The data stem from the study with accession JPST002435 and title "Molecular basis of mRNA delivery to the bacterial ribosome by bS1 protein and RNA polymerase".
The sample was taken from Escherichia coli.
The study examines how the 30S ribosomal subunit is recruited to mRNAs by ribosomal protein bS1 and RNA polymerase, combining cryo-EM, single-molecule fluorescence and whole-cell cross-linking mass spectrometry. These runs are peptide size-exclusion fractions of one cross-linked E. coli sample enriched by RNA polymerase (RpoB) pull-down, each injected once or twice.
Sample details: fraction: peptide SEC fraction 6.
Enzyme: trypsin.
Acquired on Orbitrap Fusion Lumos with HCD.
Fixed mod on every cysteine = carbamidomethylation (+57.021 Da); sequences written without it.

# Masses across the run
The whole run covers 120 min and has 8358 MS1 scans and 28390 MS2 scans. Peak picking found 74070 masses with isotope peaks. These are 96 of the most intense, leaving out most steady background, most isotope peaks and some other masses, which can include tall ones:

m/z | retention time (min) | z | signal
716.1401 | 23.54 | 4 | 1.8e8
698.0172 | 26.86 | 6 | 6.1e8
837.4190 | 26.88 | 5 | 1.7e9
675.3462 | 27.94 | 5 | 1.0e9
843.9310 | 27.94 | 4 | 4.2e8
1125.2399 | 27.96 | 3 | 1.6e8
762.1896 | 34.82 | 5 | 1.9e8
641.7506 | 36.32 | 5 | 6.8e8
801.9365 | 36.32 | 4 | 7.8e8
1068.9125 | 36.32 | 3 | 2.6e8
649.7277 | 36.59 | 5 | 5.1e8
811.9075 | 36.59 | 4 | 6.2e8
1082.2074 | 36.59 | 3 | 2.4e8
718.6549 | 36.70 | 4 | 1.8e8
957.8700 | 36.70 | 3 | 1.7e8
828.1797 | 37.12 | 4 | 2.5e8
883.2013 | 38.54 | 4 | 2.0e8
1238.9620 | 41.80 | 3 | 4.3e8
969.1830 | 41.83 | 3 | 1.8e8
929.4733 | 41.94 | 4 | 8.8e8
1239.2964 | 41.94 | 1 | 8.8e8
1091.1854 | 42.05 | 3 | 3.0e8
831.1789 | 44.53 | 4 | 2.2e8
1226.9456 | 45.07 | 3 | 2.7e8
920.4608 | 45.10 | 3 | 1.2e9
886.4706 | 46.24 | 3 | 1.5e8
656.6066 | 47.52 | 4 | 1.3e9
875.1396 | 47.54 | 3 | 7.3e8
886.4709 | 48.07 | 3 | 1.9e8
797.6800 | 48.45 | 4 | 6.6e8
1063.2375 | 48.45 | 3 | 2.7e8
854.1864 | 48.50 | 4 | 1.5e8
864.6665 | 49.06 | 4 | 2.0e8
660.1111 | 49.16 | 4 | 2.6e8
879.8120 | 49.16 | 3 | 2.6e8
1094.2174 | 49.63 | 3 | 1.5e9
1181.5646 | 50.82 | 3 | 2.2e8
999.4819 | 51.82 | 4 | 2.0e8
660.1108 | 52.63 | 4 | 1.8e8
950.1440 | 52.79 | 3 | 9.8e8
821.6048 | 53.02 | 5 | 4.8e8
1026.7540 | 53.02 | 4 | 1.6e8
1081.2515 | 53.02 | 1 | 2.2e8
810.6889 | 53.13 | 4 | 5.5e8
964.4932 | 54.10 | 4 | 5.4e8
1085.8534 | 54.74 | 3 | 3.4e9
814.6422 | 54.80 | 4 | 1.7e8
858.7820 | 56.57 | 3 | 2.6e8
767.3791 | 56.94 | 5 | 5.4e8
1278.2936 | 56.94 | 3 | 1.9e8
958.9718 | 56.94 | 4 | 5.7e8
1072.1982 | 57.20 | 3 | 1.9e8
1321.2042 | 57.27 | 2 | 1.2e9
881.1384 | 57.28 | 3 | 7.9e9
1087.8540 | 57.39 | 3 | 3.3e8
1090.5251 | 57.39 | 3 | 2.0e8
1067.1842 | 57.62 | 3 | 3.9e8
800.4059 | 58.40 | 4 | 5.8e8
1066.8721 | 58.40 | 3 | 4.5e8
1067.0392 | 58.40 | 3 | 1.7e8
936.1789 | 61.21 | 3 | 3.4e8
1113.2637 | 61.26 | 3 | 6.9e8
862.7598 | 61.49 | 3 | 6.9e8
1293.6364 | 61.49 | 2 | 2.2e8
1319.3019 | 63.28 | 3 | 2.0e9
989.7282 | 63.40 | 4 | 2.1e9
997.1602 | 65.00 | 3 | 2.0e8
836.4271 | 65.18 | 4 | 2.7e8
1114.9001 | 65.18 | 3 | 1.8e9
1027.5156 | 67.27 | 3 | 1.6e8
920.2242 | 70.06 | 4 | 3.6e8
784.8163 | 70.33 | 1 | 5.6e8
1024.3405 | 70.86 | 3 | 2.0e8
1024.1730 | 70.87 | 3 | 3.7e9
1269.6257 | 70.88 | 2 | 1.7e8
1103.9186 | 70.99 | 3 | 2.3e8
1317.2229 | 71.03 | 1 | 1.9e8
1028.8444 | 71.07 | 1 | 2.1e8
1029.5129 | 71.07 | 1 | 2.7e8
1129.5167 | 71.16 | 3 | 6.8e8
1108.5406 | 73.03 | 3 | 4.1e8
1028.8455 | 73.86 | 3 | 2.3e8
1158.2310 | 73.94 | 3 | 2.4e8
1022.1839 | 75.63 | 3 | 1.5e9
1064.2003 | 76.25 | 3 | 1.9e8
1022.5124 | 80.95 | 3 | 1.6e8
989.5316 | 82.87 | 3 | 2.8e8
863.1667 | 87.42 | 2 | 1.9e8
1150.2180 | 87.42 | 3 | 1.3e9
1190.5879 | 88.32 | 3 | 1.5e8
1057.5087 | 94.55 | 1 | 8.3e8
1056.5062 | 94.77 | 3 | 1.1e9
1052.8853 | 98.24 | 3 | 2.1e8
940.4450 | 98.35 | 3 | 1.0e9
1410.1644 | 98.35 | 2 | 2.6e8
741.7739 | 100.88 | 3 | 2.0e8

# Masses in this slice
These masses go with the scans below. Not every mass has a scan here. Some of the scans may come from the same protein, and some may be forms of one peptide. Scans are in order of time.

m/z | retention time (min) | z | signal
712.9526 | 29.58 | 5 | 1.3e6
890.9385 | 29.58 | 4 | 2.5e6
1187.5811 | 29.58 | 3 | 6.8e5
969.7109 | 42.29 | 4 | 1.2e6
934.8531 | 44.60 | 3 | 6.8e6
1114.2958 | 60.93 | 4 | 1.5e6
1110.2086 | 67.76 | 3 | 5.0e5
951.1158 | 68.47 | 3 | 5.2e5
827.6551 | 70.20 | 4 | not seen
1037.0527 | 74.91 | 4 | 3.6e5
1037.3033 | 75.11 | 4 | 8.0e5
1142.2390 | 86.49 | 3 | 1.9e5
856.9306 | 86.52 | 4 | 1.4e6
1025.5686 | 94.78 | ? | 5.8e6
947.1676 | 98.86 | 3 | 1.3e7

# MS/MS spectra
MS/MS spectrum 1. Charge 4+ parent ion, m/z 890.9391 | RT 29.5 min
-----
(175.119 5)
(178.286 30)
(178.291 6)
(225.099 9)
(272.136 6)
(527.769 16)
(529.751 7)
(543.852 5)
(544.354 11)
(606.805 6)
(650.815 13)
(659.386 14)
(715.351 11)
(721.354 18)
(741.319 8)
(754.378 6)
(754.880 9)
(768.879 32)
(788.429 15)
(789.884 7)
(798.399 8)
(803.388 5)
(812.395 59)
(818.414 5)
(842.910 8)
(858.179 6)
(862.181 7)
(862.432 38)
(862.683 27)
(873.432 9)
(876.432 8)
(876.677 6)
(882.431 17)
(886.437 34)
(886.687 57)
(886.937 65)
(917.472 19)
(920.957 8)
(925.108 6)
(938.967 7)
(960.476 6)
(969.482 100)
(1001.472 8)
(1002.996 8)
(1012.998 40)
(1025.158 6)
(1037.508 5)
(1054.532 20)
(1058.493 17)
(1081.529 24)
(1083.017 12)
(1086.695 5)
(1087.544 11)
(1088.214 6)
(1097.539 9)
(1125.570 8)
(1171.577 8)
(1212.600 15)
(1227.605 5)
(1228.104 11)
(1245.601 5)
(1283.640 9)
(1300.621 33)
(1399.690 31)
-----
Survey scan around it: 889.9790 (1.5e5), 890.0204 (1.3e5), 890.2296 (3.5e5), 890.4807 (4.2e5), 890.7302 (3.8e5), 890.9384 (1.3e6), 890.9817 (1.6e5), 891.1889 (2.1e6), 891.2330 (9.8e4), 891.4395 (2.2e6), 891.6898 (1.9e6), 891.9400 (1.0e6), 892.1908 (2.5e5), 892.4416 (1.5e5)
Best candidate: DRPEQDFLGIEVHSPGVGACLASAHEEGLSNLR (0.99)
Fragment assignments: {"969.482": "y(19)++", "886.937": "precursor-NH3++++ 13C", "812.395": "b(14)++", "886.687": "precursor-NH3++++", "1012.998": "y(20)++", "886.437": "precursor-H2O++++", "1300.621": "b(11)", "768.879": "b(13)++", "1399.690": "b(12)", "1081.529": "y(21)++", "1054.532": "y(9)", "917.472": "y(8)", "721.354": "y(21)+++", "1058.493": "b(9)", "527.769": "y(9)++", "788.429": "y(7)", "1212.600": "y(11)", "659.386": "y(6)", "650.815": "b(11)++", "1083.017": "b(20)++", "225.099": "int HS", "1283.640": "y(12)", "1001.472": "b(8)", "842.910": "y(16)++", "920.957": "y(18)++", "1002.996": "b(19)++", "1125.570": "y(10)", "1171.577": "b(10)", "741.319": "b(6)", "862.181": "y(32)++++", "938.967": "b(17)++", "529.751": "b(9)++", "606.805": "y(11)++", "960.476": "y(19)-H2O++", "272.136": "b(2)", "754.378": "y(22)+++", "925.108": "b(26)+++", "803.388": "b(14)-H2O++", "175.119": "y(1)", "1037.508": "y(9)-NH3", "1245.601": "b(24)-NH3++"}

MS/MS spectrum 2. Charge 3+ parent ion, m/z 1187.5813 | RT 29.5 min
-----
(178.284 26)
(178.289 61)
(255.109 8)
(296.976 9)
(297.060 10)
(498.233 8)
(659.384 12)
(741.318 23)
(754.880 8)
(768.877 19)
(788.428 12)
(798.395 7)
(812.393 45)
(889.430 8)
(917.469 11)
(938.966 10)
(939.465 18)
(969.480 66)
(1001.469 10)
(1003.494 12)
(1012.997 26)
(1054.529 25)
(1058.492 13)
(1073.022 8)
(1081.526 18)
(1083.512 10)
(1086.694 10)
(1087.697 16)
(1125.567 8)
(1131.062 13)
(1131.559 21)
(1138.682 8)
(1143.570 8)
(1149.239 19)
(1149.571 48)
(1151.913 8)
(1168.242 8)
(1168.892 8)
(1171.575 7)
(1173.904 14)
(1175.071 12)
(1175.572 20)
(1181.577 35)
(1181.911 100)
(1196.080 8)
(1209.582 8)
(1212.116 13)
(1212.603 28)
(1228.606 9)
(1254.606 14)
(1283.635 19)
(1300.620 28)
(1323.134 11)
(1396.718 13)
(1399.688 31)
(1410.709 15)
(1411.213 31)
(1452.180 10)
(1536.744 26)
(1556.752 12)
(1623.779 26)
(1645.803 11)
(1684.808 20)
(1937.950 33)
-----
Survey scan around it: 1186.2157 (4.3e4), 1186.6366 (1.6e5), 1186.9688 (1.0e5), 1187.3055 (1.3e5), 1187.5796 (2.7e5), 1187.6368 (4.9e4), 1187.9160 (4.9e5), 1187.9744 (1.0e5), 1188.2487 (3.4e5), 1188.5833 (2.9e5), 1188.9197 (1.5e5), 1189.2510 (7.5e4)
Same neutral mass as scan 1, in a different charge state and at about the same time. Recurring here: that scan's y(8), y(9), y(10), y(11), y(12), y(19)++, y(20)++ and y(21)++.
Best candidate: DRPEQDFLGIEVHSPGVGACLASAHEEGLSNLR (0.99)
Fragment assignments: {"1181.911": "precursor-NH3+++", "969.480": "y(19)++", "1149.571": "y(32)+++ 13C", "812.393": "b(14)++", "1181.577": "precursor-H2O+++", "1937.950": "y(19)", "1411.213": "y(27)++ 13C", "1399.688": "b(12)", "1212.603": "y(11)", "1300.620": "b(11)", "1012.997": "y(20)++", "1536.744": "b(13)", "1623.779": "b(14)", "1054.529": "y(9)", "741.318": "b(6)", "1131.559": "y(22)++ 13C", "1175.572": "b(22)++ 13C", "1684.808": "y(16)", "768.877": "b(13)++", "1149.239": "y(32)+++", "1283.635": "y(12)", "1081.526": "y(21)++", "939.465": "b(17)++ 13C", "1410.709": "y(27)++", "1396.718": "y(13)", "1131.062": "y(22)++", "1058.492": "b(9)", "659.384": "y(6)", "1175.071": "b(22)++", "1556.752": "y(14)", "788.428": "y(7)", "917.469": "y(8)", "938.966": "b(17)++", "1001.469": "b(8)", "889.430": "b(16)++", "1073.022": "y(21)-NH3++", "255.109": "b(2)-NH3", "1209.582": "b(23)-H2O++", "1125.567": "y(10)", "498.233": "b(4)", "1171.575": "b(10)"}

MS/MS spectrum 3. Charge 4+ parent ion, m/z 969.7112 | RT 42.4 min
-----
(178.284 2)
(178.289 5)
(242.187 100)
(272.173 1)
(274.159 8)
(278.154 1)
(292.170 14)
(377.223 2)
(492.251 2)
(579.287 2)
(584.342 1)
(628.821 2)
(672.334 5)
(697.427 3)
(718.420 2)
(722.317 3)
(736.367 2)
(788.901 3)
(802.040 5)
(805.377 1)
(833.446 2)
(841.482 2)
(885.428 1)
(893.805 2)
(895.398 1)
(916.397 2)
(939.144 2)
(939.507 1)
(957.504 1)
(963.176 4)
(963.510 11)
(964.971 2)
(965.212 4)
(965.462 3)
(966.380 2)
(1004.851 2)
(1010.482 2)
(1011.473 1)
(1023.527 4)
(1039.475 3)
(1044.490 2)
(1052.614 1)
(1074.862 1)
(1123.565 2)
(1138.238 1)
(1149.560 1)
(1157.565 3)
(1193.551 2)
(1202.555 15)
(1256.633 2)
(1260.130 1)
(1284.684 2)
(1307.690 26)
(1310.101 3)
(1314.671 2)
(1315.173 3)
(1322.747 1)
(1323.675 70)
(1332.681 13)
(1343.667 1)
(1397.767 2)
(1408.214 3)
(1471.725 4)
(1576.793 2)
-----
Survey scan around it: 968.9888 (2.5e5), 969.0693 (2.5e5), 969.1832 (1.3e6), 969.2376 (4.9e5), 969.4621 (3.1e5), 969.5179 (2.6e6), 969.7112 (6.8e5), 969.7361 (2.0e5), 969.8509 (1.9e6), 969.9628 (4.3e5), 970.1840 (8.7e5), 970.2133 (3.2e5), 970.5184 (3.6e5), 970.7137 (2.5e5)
Best candidate: KNLDLICANDVSQPTQGFNSDNNALHLFWQDGDK selected as M+1 (0.60)
Fragment assignments: {"1202.555": "y(21)++", "802.040": "y(21)+++", "672.334": "b(12)++", "965.212": "precursor-NH3++++", "1471.725": "b(13)", "1310.101": "y(23)++", "965.462": "precursor-NH3++++ 13C", "1039.475": "y(18)++", "697.427": "b(6)", "1157.565": "b(10)", "579.287": "b(10)++", "736.367": "b(13)++", "628.821": "b(11)++", "1256.633": "b(11)", "1193.551": "y(21)-H2O++", "895.398": "y(7)", "1343.667": "b(12)", "584.342": "b(5)"}

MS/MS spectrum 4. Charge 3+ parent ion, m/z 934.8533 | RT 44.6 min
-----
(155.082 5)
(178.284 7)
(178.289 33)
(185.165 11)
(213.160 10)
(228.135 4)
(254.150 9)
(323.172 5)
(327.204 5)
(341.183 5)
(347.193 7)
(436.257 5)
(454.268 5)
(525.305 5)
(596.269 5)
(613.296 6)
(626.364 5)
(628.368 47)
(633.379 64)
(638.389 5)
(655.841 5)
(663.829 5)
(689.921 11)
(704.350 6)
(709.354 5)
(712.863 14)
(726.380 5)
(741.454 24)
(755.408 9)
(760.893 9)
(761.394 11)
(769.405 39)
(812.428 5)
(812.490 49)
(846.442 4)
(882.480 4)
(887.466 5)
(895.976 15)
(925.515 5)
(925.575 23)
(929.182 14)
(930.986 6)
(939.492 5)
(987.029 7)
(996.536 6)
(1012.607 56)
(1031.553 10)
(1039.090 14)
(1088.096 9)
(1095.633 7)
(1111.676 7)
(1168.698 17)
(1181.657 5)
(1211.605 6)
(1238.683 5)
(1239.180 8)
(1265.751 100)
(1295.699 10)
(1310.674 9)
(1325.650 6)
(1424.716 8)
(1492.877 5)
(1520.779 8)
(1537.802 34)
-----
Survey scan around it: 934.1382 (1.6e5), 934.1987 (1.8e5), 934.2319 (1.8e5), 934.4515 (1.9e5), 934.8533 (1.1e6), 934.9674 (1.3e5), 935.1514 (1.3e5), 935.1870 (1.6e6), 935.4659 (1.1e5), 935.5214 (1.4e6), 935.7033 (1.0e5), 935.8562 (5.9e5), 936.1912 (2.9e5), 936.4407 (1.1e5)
Best candidate: VLNNGDLGENKGVNLPGVSIALPALAEK (0.99)
Fragment assignments: {"1265.751": "y(13)", "633.379": "y(13)++", "1012.607": "y(10)", "812.490": "y(8)", "628.368": "y(6)", "769.405": "b(15)++", "1537.802": "b(15)", "741.454": "y(7)", "925.575": "y(9)", "1168.698": "y(12)", "895.976": "b(18)++", "929.182": "precursor-NH3+++", "1039.090": "y(21)++", "712.863": "b(14)++", "185.165": "a(2)", "761.394": "b(15)-NH3++ 13C", "689.921": "y(14)++", "213.160": "b(2)", "1031.553": "b(21)++", "1295.699": "y(26)++", "1088.096": "b(22)++", "760.893": "b(15)-NH3++", "254.150": "int PGV", "1310.674": "b(13)", "1424.716": "b(14)", "1239.180": "y(25)++ 13C", "1520.779": "b(15)-NH3", "987.029": "b(20)-H2O++", "1095.633": "y(22)++", "1111.676": "y(11)", "347.193": "y(3)", "613.296": "b(6)", "1211.605": "b(12)", "704.350": "b(14)-NH3++", "930.986": "b(19)-NH3++", "1492.877": "y(15)", "525.305": "int PGVSIA", "341.183": "int PGVS", "596.269": "b(6)-NH3", "655.841": "b(13)++", "155.082": "int PG", "1181.657": "y(24)++", "454.268": "int PGVSI", "726.380": "b(7)", "939.492": "b(19)++", "709.354": "b(7)-NH3", "327.204": "b(3)", "887.466": "b(18)-NH3++", "1238.683": "y(25)++", "846.442": "b(17)++", "228.135": "int LN"}

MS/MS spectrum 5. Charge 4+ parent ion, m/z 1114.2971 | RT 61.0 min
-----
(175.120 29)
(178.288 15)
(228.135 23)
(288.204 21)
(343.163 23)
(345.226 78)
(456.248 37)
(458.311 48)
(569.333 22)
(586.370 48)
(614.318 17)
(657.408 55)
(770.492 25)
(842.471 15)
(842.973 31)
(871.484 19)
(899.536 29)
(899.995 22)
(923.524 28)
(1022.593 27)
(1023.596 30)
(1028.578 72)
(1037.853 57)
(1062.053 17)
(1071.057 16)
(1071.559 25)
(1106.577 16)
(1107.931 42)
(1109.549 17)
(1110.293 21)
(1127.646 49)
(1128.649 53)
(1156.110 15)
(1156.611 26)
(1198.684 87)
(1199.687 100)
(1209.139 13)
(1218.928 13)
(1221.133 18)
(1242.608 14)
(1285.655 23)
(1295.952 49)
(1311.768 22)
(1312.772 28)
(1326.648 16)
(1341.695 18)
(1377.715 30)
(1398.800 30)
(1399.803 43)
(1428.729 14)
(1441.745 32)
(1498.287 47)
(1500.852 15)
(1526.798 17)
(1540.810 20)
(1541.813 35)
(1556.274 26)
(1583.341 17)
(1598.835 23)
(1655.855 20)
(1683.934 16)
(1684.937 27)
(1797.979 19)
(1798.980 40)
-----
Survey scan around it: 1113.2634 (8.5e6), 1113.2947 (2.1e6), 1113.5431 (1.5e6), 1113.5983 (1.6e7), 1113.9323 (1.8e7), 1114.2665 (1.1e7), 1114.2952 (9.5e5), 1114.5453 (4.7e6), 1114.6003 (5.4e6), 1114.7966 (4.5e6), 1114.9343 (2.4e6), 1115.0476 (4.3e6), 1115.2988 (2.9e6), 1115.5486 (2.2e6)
Best candidate: NLDLICANDVSQPTQGFNSDNNALHLFWQDGDKVLPLER (0.60)
Fragment assignments: {"1037.853": "y(27)+++", "1295.952": "y(34)+++", "456.248": "b(4)", "175.120": "y(1)", "1556.274": "y(27)++", "228.135": "b(2)", "343.163": "b(3)", "569.333": "b(5)", "1109.549": "y(29)+++", "1242.608": "y(33)+++", "1218.928": "y(32)+++"}
Further peaks fit a co-eluting peptide: AELDGKPVIVCSTGIGGPSTSIAVEELAQLGIR/3 at m/z 1113.26, with y(2) 288.204, y(3) 345.226, y(4) 458.311, y(5) 586.370, b(6) 614.318, y(6) 657.408, y(7) 770.492, y(8) 899.536, b(9) 923.524, b(10) 1022.593, y(9) 1028.578, y(10) 1127.646, y(11) 1198.684, y(12) 1311.768, y(13) 1398.800, b(15) 1540.810, y(16) 1683.934, y(18) 1797.979

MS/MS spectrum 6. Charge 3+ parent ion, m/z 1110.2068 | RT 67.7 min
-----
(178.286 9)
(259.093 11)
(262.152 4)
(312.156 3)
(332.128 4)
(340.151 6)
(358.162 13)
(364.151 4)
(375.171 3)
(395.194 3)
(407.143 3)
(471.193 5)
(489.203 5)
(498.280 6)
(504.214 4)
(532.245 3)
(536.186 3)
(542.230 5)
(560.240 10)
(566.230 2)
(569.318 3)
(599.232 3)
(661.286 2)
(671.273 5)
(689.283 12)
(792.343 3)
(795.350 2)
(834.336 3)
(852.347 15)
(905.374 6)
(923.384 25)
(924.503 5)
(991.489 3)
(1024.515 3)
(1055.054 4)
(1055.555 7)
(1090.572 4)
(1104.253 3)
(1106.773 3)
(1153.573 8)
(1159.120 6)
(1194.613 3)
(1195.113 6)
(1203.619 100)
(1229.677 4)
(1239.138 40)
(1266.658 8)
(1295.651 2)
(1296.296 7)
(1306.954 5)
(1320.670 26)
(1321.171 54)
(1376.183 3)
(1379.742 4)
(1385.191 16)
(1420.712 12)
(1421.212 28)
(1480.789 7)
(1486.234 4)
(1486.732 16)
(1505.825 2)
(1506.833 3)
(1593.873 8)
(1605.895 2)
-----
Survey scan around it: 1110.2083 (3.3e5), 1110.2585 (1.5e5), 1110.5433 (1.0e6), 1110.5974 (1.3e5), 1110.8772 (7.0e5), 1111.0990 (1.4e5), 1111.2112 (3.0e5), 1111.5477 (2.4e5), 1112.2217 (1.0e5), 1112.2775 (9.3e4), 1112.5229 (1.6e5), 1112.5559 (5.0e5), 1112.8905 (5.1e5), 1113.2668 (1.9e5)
Best candidate: EEVMAEYAPEAGEDTILTLLNDNQLAHVSR (0.99)
Fragment assignments: {"1203.619": "y(22)++", "1321.171": "y(24)++ 13C", "1239.138": "y(23)++", "1421.212": "y(26)++ 13C", "1320.670": "y(24)++", "923.384": "b(8)", "1385.191": "y(25)++", "852.347": "b(7)", "358.162": "b(3)", "1420.712": "y(26)++", "689.283": "b(6)", "259.093": "b(2)", "560.240": "b(5)", "1153.573": "y(10)", "1266.658": "y(11)", "1593.873": "y(14)", "1480.789": "y(13)", "1055.555": "y(19)++ 13C", "498.280": "y(4)", "905.374": "b(8)-H2O", "340.151": "b(3)-H2O", "1195.113": "y(22)-NH3++", "542.230": "b(5)-H2O", "924.503": "y(8)", "671.273": "b(6)-H2O", "489.203": "b(4)", "471.193": "b(4)-H2O", "1055.054": "y(19)++", "1379.742": "y(12)", "262.152": "y(2)", "332.128": "int MAE", "1090.572": "y(20)++", "1486.234": "y(27)++", "364.151": "int AEY", "599.232": "int PEAGED", "569.318": "y(5)", "834.336": "b(7)-H2O", "532.245": "a(5)", "1376.183": "y(25)-H2O++", "1194.613": "y(22)-H2O++", "661.286": "a(6)"}

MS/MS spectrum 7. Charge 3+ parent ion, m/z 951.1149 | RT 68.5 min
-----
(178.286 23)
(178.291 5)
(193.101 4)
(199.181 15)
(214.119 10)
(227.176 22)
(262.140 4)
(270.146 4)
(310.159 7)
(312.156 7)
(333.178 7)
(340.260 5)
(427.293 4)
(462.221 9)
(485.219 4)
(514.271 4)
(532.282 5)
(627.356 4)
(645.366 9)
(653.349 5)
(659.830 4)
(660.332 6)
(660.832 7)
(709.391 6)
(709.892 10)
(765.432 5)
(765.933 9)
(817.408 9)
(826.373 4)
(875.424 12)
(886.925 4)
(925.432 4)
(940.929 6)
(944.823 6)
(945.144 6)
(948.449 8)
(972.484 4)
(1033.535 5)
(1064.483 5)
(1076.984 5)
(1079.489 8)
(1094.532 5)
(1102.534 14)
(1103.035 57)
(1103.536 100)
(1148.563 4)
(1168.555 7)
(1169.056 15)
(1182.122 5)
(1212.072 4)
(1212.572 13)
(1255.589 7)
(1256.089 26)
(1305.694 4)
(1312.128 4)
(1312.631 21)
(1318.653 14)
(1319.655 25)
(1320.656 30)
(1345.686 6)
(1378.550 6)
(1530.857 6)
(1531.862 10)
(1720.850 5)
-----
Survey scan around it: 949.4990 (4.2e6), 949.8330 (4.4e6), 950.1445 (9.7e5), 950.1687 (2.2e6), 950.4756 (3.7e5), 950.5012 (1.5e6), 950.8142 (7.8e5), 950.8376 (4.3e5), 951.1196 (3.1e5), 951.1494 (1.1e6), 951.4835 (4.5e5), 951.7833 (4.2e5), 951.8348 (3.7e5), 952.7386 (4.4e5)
Best candidate: VNVGDTLCIVEAM[Oxidation]K[Biotin]MMNQIEADK (0.30)
Fragment assignments: {"214.119": "b(2)", "817.408": "y(7)", "462.221": "y(4)", "1079.489": "y(9)", "948.449": "y(8)", "333.178": "y(3)", "1076.984": "y(16)++", "262.140": "y(2)", "826.373": "y(12)++", "886.925": "b(14)++", "972.484": "b(9)"}

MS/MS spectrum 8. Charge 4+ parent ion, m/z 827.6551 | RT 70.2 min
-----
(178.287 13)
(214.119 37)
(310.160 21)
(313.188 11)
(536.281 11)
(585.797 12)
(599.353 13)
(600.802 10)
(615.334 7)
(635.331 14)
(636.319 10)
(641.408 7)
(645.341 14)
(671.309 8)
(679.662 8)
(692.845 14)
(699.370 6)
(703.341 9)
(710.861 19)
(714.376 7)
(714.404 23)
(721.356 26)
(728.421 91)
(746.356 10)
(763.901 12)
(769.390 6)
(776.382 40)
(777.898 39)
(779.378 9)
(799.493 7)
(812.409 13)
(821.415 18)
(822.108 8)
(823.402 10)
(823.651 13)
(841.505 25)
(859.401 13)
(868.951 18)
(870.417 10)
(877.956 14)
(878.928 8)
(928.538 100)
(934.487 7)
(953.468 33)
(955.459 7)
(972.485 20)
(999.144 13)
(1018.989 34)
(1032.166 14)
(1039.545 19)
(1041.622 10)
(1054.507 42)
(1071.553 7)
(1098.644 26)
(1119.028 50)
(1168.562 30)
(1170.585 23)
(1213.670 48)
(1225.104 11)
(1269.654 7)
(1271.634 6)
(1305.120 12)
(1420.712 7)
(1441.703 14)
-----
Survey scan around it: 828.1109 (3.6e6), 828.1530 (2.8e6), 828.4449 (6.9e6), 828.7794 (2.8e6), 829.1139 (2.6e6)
Best candidate: VNVGDTLCIVEAMK[Biotin]MMNQIEADKSGTVK (0.40)
Fragment assignments: {"1119.028": "y(18)++", "1054.507": "y(17)++", "776.382": "y(14)++", "214.119": "b(2)", "1018.989": "y(16)++", "953.468": "y(15)++", "1168.562": "y(19)++", "972.485": "b(9)", "710.861": "y(13)++", "645.341": "y(12)++", "1032.166": "y(26)+++", "823.651": "precursor-NH3++++ 13C", "999.144": "y(25)+++", "859.401": "b(8)", "1305.120": "y(21)++", "313.188": "b(3)", "1225.104": "y(20)++", "870.417": "y(21)+++", "823.402": "precursor-NH3++++", "746.356": "y(18)+++", "703.341": "y(17)+++", "779.378": "y(19)+++", "679.662": "y(16)+++", "878.928": "b(14)++", "934.487": "y(9)", "1071.553": "b(10)", "955.459": "b(9)-NH3", "1420.712": "y(13)", "699.370": "b(7)", "1271.634": "b(12)"}

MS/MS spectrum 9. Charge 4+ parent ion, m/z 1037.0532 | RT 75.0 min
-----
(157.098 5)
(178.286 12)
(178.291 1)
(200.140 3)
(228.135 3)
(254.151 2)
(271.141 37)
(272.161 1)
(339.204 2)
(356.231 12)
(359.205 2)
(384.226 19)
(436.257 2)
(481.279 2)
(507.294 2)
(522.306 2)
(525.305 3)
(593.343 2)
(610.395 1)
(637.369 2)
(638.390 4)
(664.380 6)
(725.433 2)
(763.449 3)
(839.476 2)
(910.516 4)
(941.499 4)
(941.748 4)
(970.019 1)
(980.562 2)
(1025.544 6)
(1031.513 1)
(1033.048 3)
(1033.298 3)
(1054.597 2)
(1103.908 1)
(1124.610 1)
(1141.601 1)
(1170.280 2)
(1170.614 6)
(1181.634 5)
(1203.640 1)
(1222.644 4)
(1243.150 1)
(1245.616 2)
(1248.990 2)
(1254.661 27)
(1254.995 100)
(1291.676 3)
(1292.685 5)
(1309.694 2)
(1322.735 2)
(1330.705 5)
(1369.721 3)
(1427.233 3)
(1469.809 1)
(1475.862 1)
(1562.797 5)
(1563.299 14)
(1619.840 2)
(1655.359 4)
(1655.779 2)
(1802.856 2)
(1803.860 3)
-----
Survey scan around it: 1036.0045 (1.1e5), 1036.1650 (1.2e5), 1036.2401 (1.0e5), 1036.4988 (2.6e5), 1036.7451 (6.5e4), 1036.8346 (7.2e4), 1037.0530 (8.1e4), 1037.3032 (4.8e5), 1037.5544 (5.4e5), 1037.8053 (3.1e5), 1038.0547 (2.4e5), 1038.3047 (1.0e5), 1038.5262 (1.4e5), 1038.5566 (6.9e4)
Best candidate: GVNLPGVSIALPALAEKDKQDLIFGCEQGVDFVAASFIR (0.90)
Fragment assignments: {"1254.995": "y(35)+++ 13C", "271.141": "b(3)", "1254.661": "y(35)+++", "384.226": "b(4)", "1563.299": "y(28)++ 13C", "356.231": "a(4)", "1170.614": "y(32)+++ 13C", "1025.544": "y(9)", "664.380": "y(6)", "1181.634": "y(11)", "1562.797": "y(28)++", "157.098": "b(2)", "910.516": "y(8)", "1803.860": "y(16) 13C", "525.305": "int PGVSIA", "763.449": "y(7)", "1291.676": "y(12)-H2O", "637.369": "b(7)", "593.343": "y(5)", "254.151": "int PGV", "1802.856": "y(16)", "1170.280": "y(32)+++", "481.279": "b(5)", "1655.779": "y(15)", "1309.694": "y(12)", "522.306": "y(4)", "1124.610": "y(10)", "272.161": "int SIA"}

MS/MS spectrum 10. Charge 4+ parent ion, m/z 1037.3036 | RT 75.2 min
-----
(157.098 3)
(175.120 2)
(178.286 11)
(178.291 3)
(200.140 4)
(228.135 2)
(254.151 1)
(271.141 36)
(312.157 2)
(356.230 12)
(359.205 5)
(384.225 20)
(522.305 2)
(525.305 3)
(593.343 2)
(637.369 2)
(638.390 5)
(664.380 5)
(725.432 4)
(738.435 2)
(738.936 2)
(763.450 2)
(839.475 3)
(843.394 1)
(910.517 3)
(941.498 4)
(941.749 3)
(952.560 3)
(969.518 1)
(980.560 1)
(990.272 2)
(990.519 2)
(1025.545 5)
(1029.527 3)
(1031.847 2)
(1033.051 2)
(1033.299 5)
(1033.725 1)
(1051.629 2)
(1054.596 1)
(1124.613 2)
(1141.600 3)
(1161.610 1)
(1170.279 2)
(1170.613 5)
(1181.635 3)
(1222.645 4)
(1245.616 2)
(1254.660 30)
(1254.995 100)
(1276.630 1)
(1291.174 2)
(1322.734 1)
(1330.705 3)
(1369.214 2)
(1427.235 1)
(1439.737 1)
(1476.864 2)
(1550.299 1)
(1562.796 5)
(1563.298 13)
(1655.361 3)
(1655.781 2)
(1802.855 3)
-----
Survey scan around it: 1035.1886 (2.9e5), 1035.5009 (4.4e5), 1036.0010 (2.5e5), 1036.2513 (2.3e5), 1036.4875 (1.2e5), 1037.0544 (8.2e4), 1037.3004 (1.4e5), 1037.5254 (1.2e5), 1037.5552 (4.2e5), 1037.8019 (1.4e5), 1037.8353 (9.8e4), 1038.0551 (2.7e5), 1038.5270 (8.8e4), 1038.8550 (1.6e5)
Best candidate: GVNLPGVSIALPALAEKDKQDLIFGCEQGVDFVAASFIR selected as M+1 (0.85)
Fragment assignments: {"1254.995": "y(35)+++ 13C", "271.141": "b(3)", "1254.660": "y(35)+++", "384.225": "b(4)", "1563.298": "y(28)++ 13C", "356.230": "a(4)", "1170.613": "y(32)+++ 13C", "1562.796": "y(28)++", "664.380": "y(6)", "1025.545": "y(9)", "525.305": "int PGVSIA", "157.098": "b(2)", "1181.635": "y(11)", "1802.855": "y(16)", "910.517": "y(8)", "1170.279": "y(32)+++", "175.120": "y(1)", "763.450": "y(7)", "1124.613": "y(10)", "1655.781": "y(15)", "593.343": "y(5)", "637.369": "b(7)", "522.305": "y(4)", "969.518": "y(36)++++", "254.151": "int PGV"}

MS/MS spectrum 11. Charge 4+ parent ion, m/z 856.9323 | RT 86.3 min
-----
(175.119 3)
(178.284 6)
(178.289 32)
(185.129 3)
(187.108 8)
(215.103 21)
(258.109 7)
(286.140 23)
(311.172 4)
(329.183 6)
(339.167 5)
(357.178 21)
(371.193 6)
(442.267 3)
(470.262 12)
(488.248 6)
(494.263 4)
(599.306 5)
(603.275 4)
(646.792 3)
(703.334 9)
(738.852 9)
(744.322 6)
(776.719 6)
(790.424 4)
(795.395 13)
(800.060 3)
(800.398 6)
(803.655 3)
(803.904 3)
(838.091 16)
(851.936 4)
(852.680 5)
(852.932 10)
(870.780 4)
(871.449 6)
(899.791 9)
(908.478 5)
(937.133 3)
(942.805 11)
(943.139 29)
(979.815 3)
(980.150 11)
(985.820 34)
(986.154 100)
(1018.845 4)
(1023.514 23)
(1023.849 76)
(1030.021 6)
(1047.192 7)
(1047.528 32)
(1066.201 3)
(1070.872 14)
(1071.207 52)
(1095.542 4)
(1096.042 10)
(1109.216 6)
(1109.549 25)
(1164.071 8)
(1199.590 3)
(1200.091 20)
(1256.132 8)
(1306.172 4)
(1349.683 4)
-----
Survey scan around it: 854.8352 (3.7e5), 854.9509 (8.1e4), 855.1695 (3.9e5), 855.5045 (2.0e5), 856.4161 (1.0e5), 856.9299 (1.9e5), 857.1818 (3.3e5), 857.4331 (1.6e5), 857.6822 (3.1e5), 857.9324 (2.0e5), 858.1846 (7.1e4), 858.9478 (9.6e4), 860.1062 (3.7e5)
Best candidate: VDAAIEESVIAHMNELLIALSDDAELSREDR (0.99)
Fragment assignments: {"986.154": "y(26)+++ 13C", "1023.849": "y(27)+++ 13C", "1071.207": "y(29)+++ 13C", "985.820": "y(26)+++", "943.139": "y(25)+++ 13C", "1109.549": "y(30)+++ 13C", "1023.514": "y(27)+++", "286.140": "b(3)", "215.103": "b(2)", "357.178": "b(4)", "1070.872": "y(29)+++", "795.395": "y(14)++", "470.262": "b(5)", "942.805": "y(25)+++", "1096.042": "y(19)++ 13C", "852.932": "precursor-NH3++++ 13C", "899.791": "y(24)+++", "703.334": "y(12)++", "738.852": "y(13)++", "1256.132": "y(22)++", "187.108": "a(2)", "1164.071": "y(20)++", "1047.192": "y(28)+++", "258.109": "int DAA", "1109.216": "y(30)+++", "371.193": "int DAAI", "1030.021": "y(18)++", "329.183": "a(4)", "800.398": "y(21)+++ 13C", "488.248": "y(8)++", "908.478": "y(16)++", "852.680": "precursor-NH3++++", "339.167": "b(4)-H2O", "599.306": "b(6)", "1095.542": "y(19)++", "851.936": "y(15)++", "603.275": "y(10)++", "870.780": "y(23)+++", "646.792": "y(11)++", "442.267": "a(5)", "1199.590": "y(21)++", "175.119": "y(1)", "800.060": "y(21)+++"}

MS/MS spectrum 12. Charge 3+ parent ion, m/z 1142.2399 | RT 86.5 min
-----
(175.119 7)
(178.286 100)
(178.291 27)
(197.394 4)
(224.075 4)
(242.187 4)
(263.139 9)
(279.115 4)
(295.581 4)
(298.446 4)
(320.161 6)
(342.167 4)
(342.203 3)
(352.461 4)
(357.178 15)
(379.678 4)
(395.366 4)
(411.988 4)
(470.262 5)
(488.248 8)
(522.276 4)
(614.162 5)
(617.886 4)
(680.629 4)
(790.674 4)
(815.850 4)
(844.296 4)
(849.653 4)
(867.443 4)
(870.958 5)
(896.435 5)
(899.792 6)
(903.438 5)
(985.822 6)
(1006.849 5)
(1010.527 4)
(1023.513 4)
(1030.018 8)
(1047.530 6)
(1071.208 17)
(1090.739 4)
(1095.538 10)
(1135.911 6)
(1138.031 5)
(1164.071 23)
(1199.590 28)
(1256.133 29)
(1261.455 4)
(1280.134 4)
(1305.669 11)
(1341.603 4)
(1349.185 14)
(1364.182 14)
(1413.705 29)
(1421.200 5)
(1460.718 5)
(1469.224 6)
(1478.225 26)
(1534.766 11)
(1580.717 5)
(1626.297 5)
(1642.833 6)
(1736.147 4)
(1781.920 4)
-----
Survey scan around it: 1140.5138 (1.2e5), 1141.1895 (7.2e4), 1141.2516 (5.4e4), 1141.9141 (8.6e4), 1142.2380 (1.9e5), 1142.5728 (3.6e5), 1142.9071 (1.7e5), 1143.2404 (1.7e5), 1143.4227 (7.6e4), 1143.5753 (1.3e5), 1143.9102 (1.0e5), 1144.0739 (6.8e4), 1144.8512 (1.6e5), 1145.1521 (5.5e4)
The same neutral mass as scan 11, in a different charge state and at about the same time. Shared peaks include that scan's b(5), y(1), y(8)++, y(18)++, y(19)++, y(20)++, y(21)++ and y(22)++.
Best candidate: VDAAIEESVIAHMNELLIALSDDAELSREDR (0.90)
Fragment assignments: {"1413.705": "y(25)++", "1256.133": "y(22)++", "1199.590": "y(21)++", "1478.225": "y(26)++", "1164.071": "y(20)++", "357.178": "b(4)", "1349.185": "y(24)++", "1305.669": "y(23)++", "1534.766": "y(27)++", "1095.538": "y(19)++", "1030.018": "y(18)++", "488.248": "y(8)++", "175.119": "y(1)", "1469.224": "y(26)-H2O++", "470.262": "b(5)", "896.435": "b(9)-H2O", "1010.527": "b(19)++"}

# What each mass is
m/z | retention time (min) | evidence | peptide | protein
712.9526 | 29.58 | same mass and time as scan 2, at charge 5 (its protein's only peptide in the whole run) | DRPEQDFLGIEVHSPGVGACLASAHEEGLSNLR | trmB (rests on one peptide)
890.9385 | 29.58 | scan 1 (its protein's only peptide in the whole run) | DRPEQDFLGIEVHSPGVGACLASAHEEGLSNLR | trmB (rests on one peptide)
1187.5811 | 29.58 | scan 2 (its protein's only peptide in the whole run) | DRPEQDFLGIEVHSPGVGACLASAHEEGLSNLR | trmB (rests on one peptide)
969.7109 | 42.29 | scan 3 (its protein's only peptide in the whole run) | KNLDLICANDVSQPTQGFNSDNNALHLFWQDGDK selected as M+1 (uncertain) | coaBC, if the peptide is right (rests on one peptide)
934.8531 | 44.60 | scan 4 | VLNNGDLGENKGVNLPGVSIALPALAEK | pykF
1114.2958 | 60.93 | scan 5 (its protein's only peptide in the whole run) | NLDLICANDVSQPTQGFNSDNNALHLFWQDGDKVLPLER (uncertain) | coaBC, if the peptide is right (rests on one peptide)
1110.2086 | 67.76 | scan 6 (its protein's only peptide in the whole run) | EEVMAEYAPEAGEDTILTLLNDNQLAHVSR | aroM (rests on one peptide)
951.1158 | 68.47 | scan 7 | VNVGDTLCIVEAM[Oxidation]K[Biotin]MMNQIEADK (only a guess) | accB, if the peptide is right
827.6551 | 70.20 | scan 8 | VNVGDTLCIVEAMK[Biotin]MMNQIEADKSGTVK (only a guess) | accB, if the peptide is right
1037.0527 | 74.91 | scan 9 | GVNLPGVSIALPALAEKDKQDLIFGCEQGVDFVAASFIR | pykF
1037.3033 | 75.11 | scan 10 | GVNLPGVSIALPALAEKDKQDLIFGCEQGVDFVAASFIR selected as M+1 | pykF
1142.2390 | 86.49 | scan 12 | VDAAIEESVIAHMNELLIALSDDAELSREDR | ydcY
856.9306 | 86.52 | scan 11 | VDAAIEESVIAHMNELLIALSDDAELSREDR | ydcY
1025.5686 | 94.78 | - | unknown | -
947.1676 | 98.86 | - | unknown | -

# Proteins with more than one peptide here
- Scans 4, 9 and 10: 2 peptides of Pyruvate kinase I (pykF, P0AD62). These scans cover residues 146-195 of its 470 residues.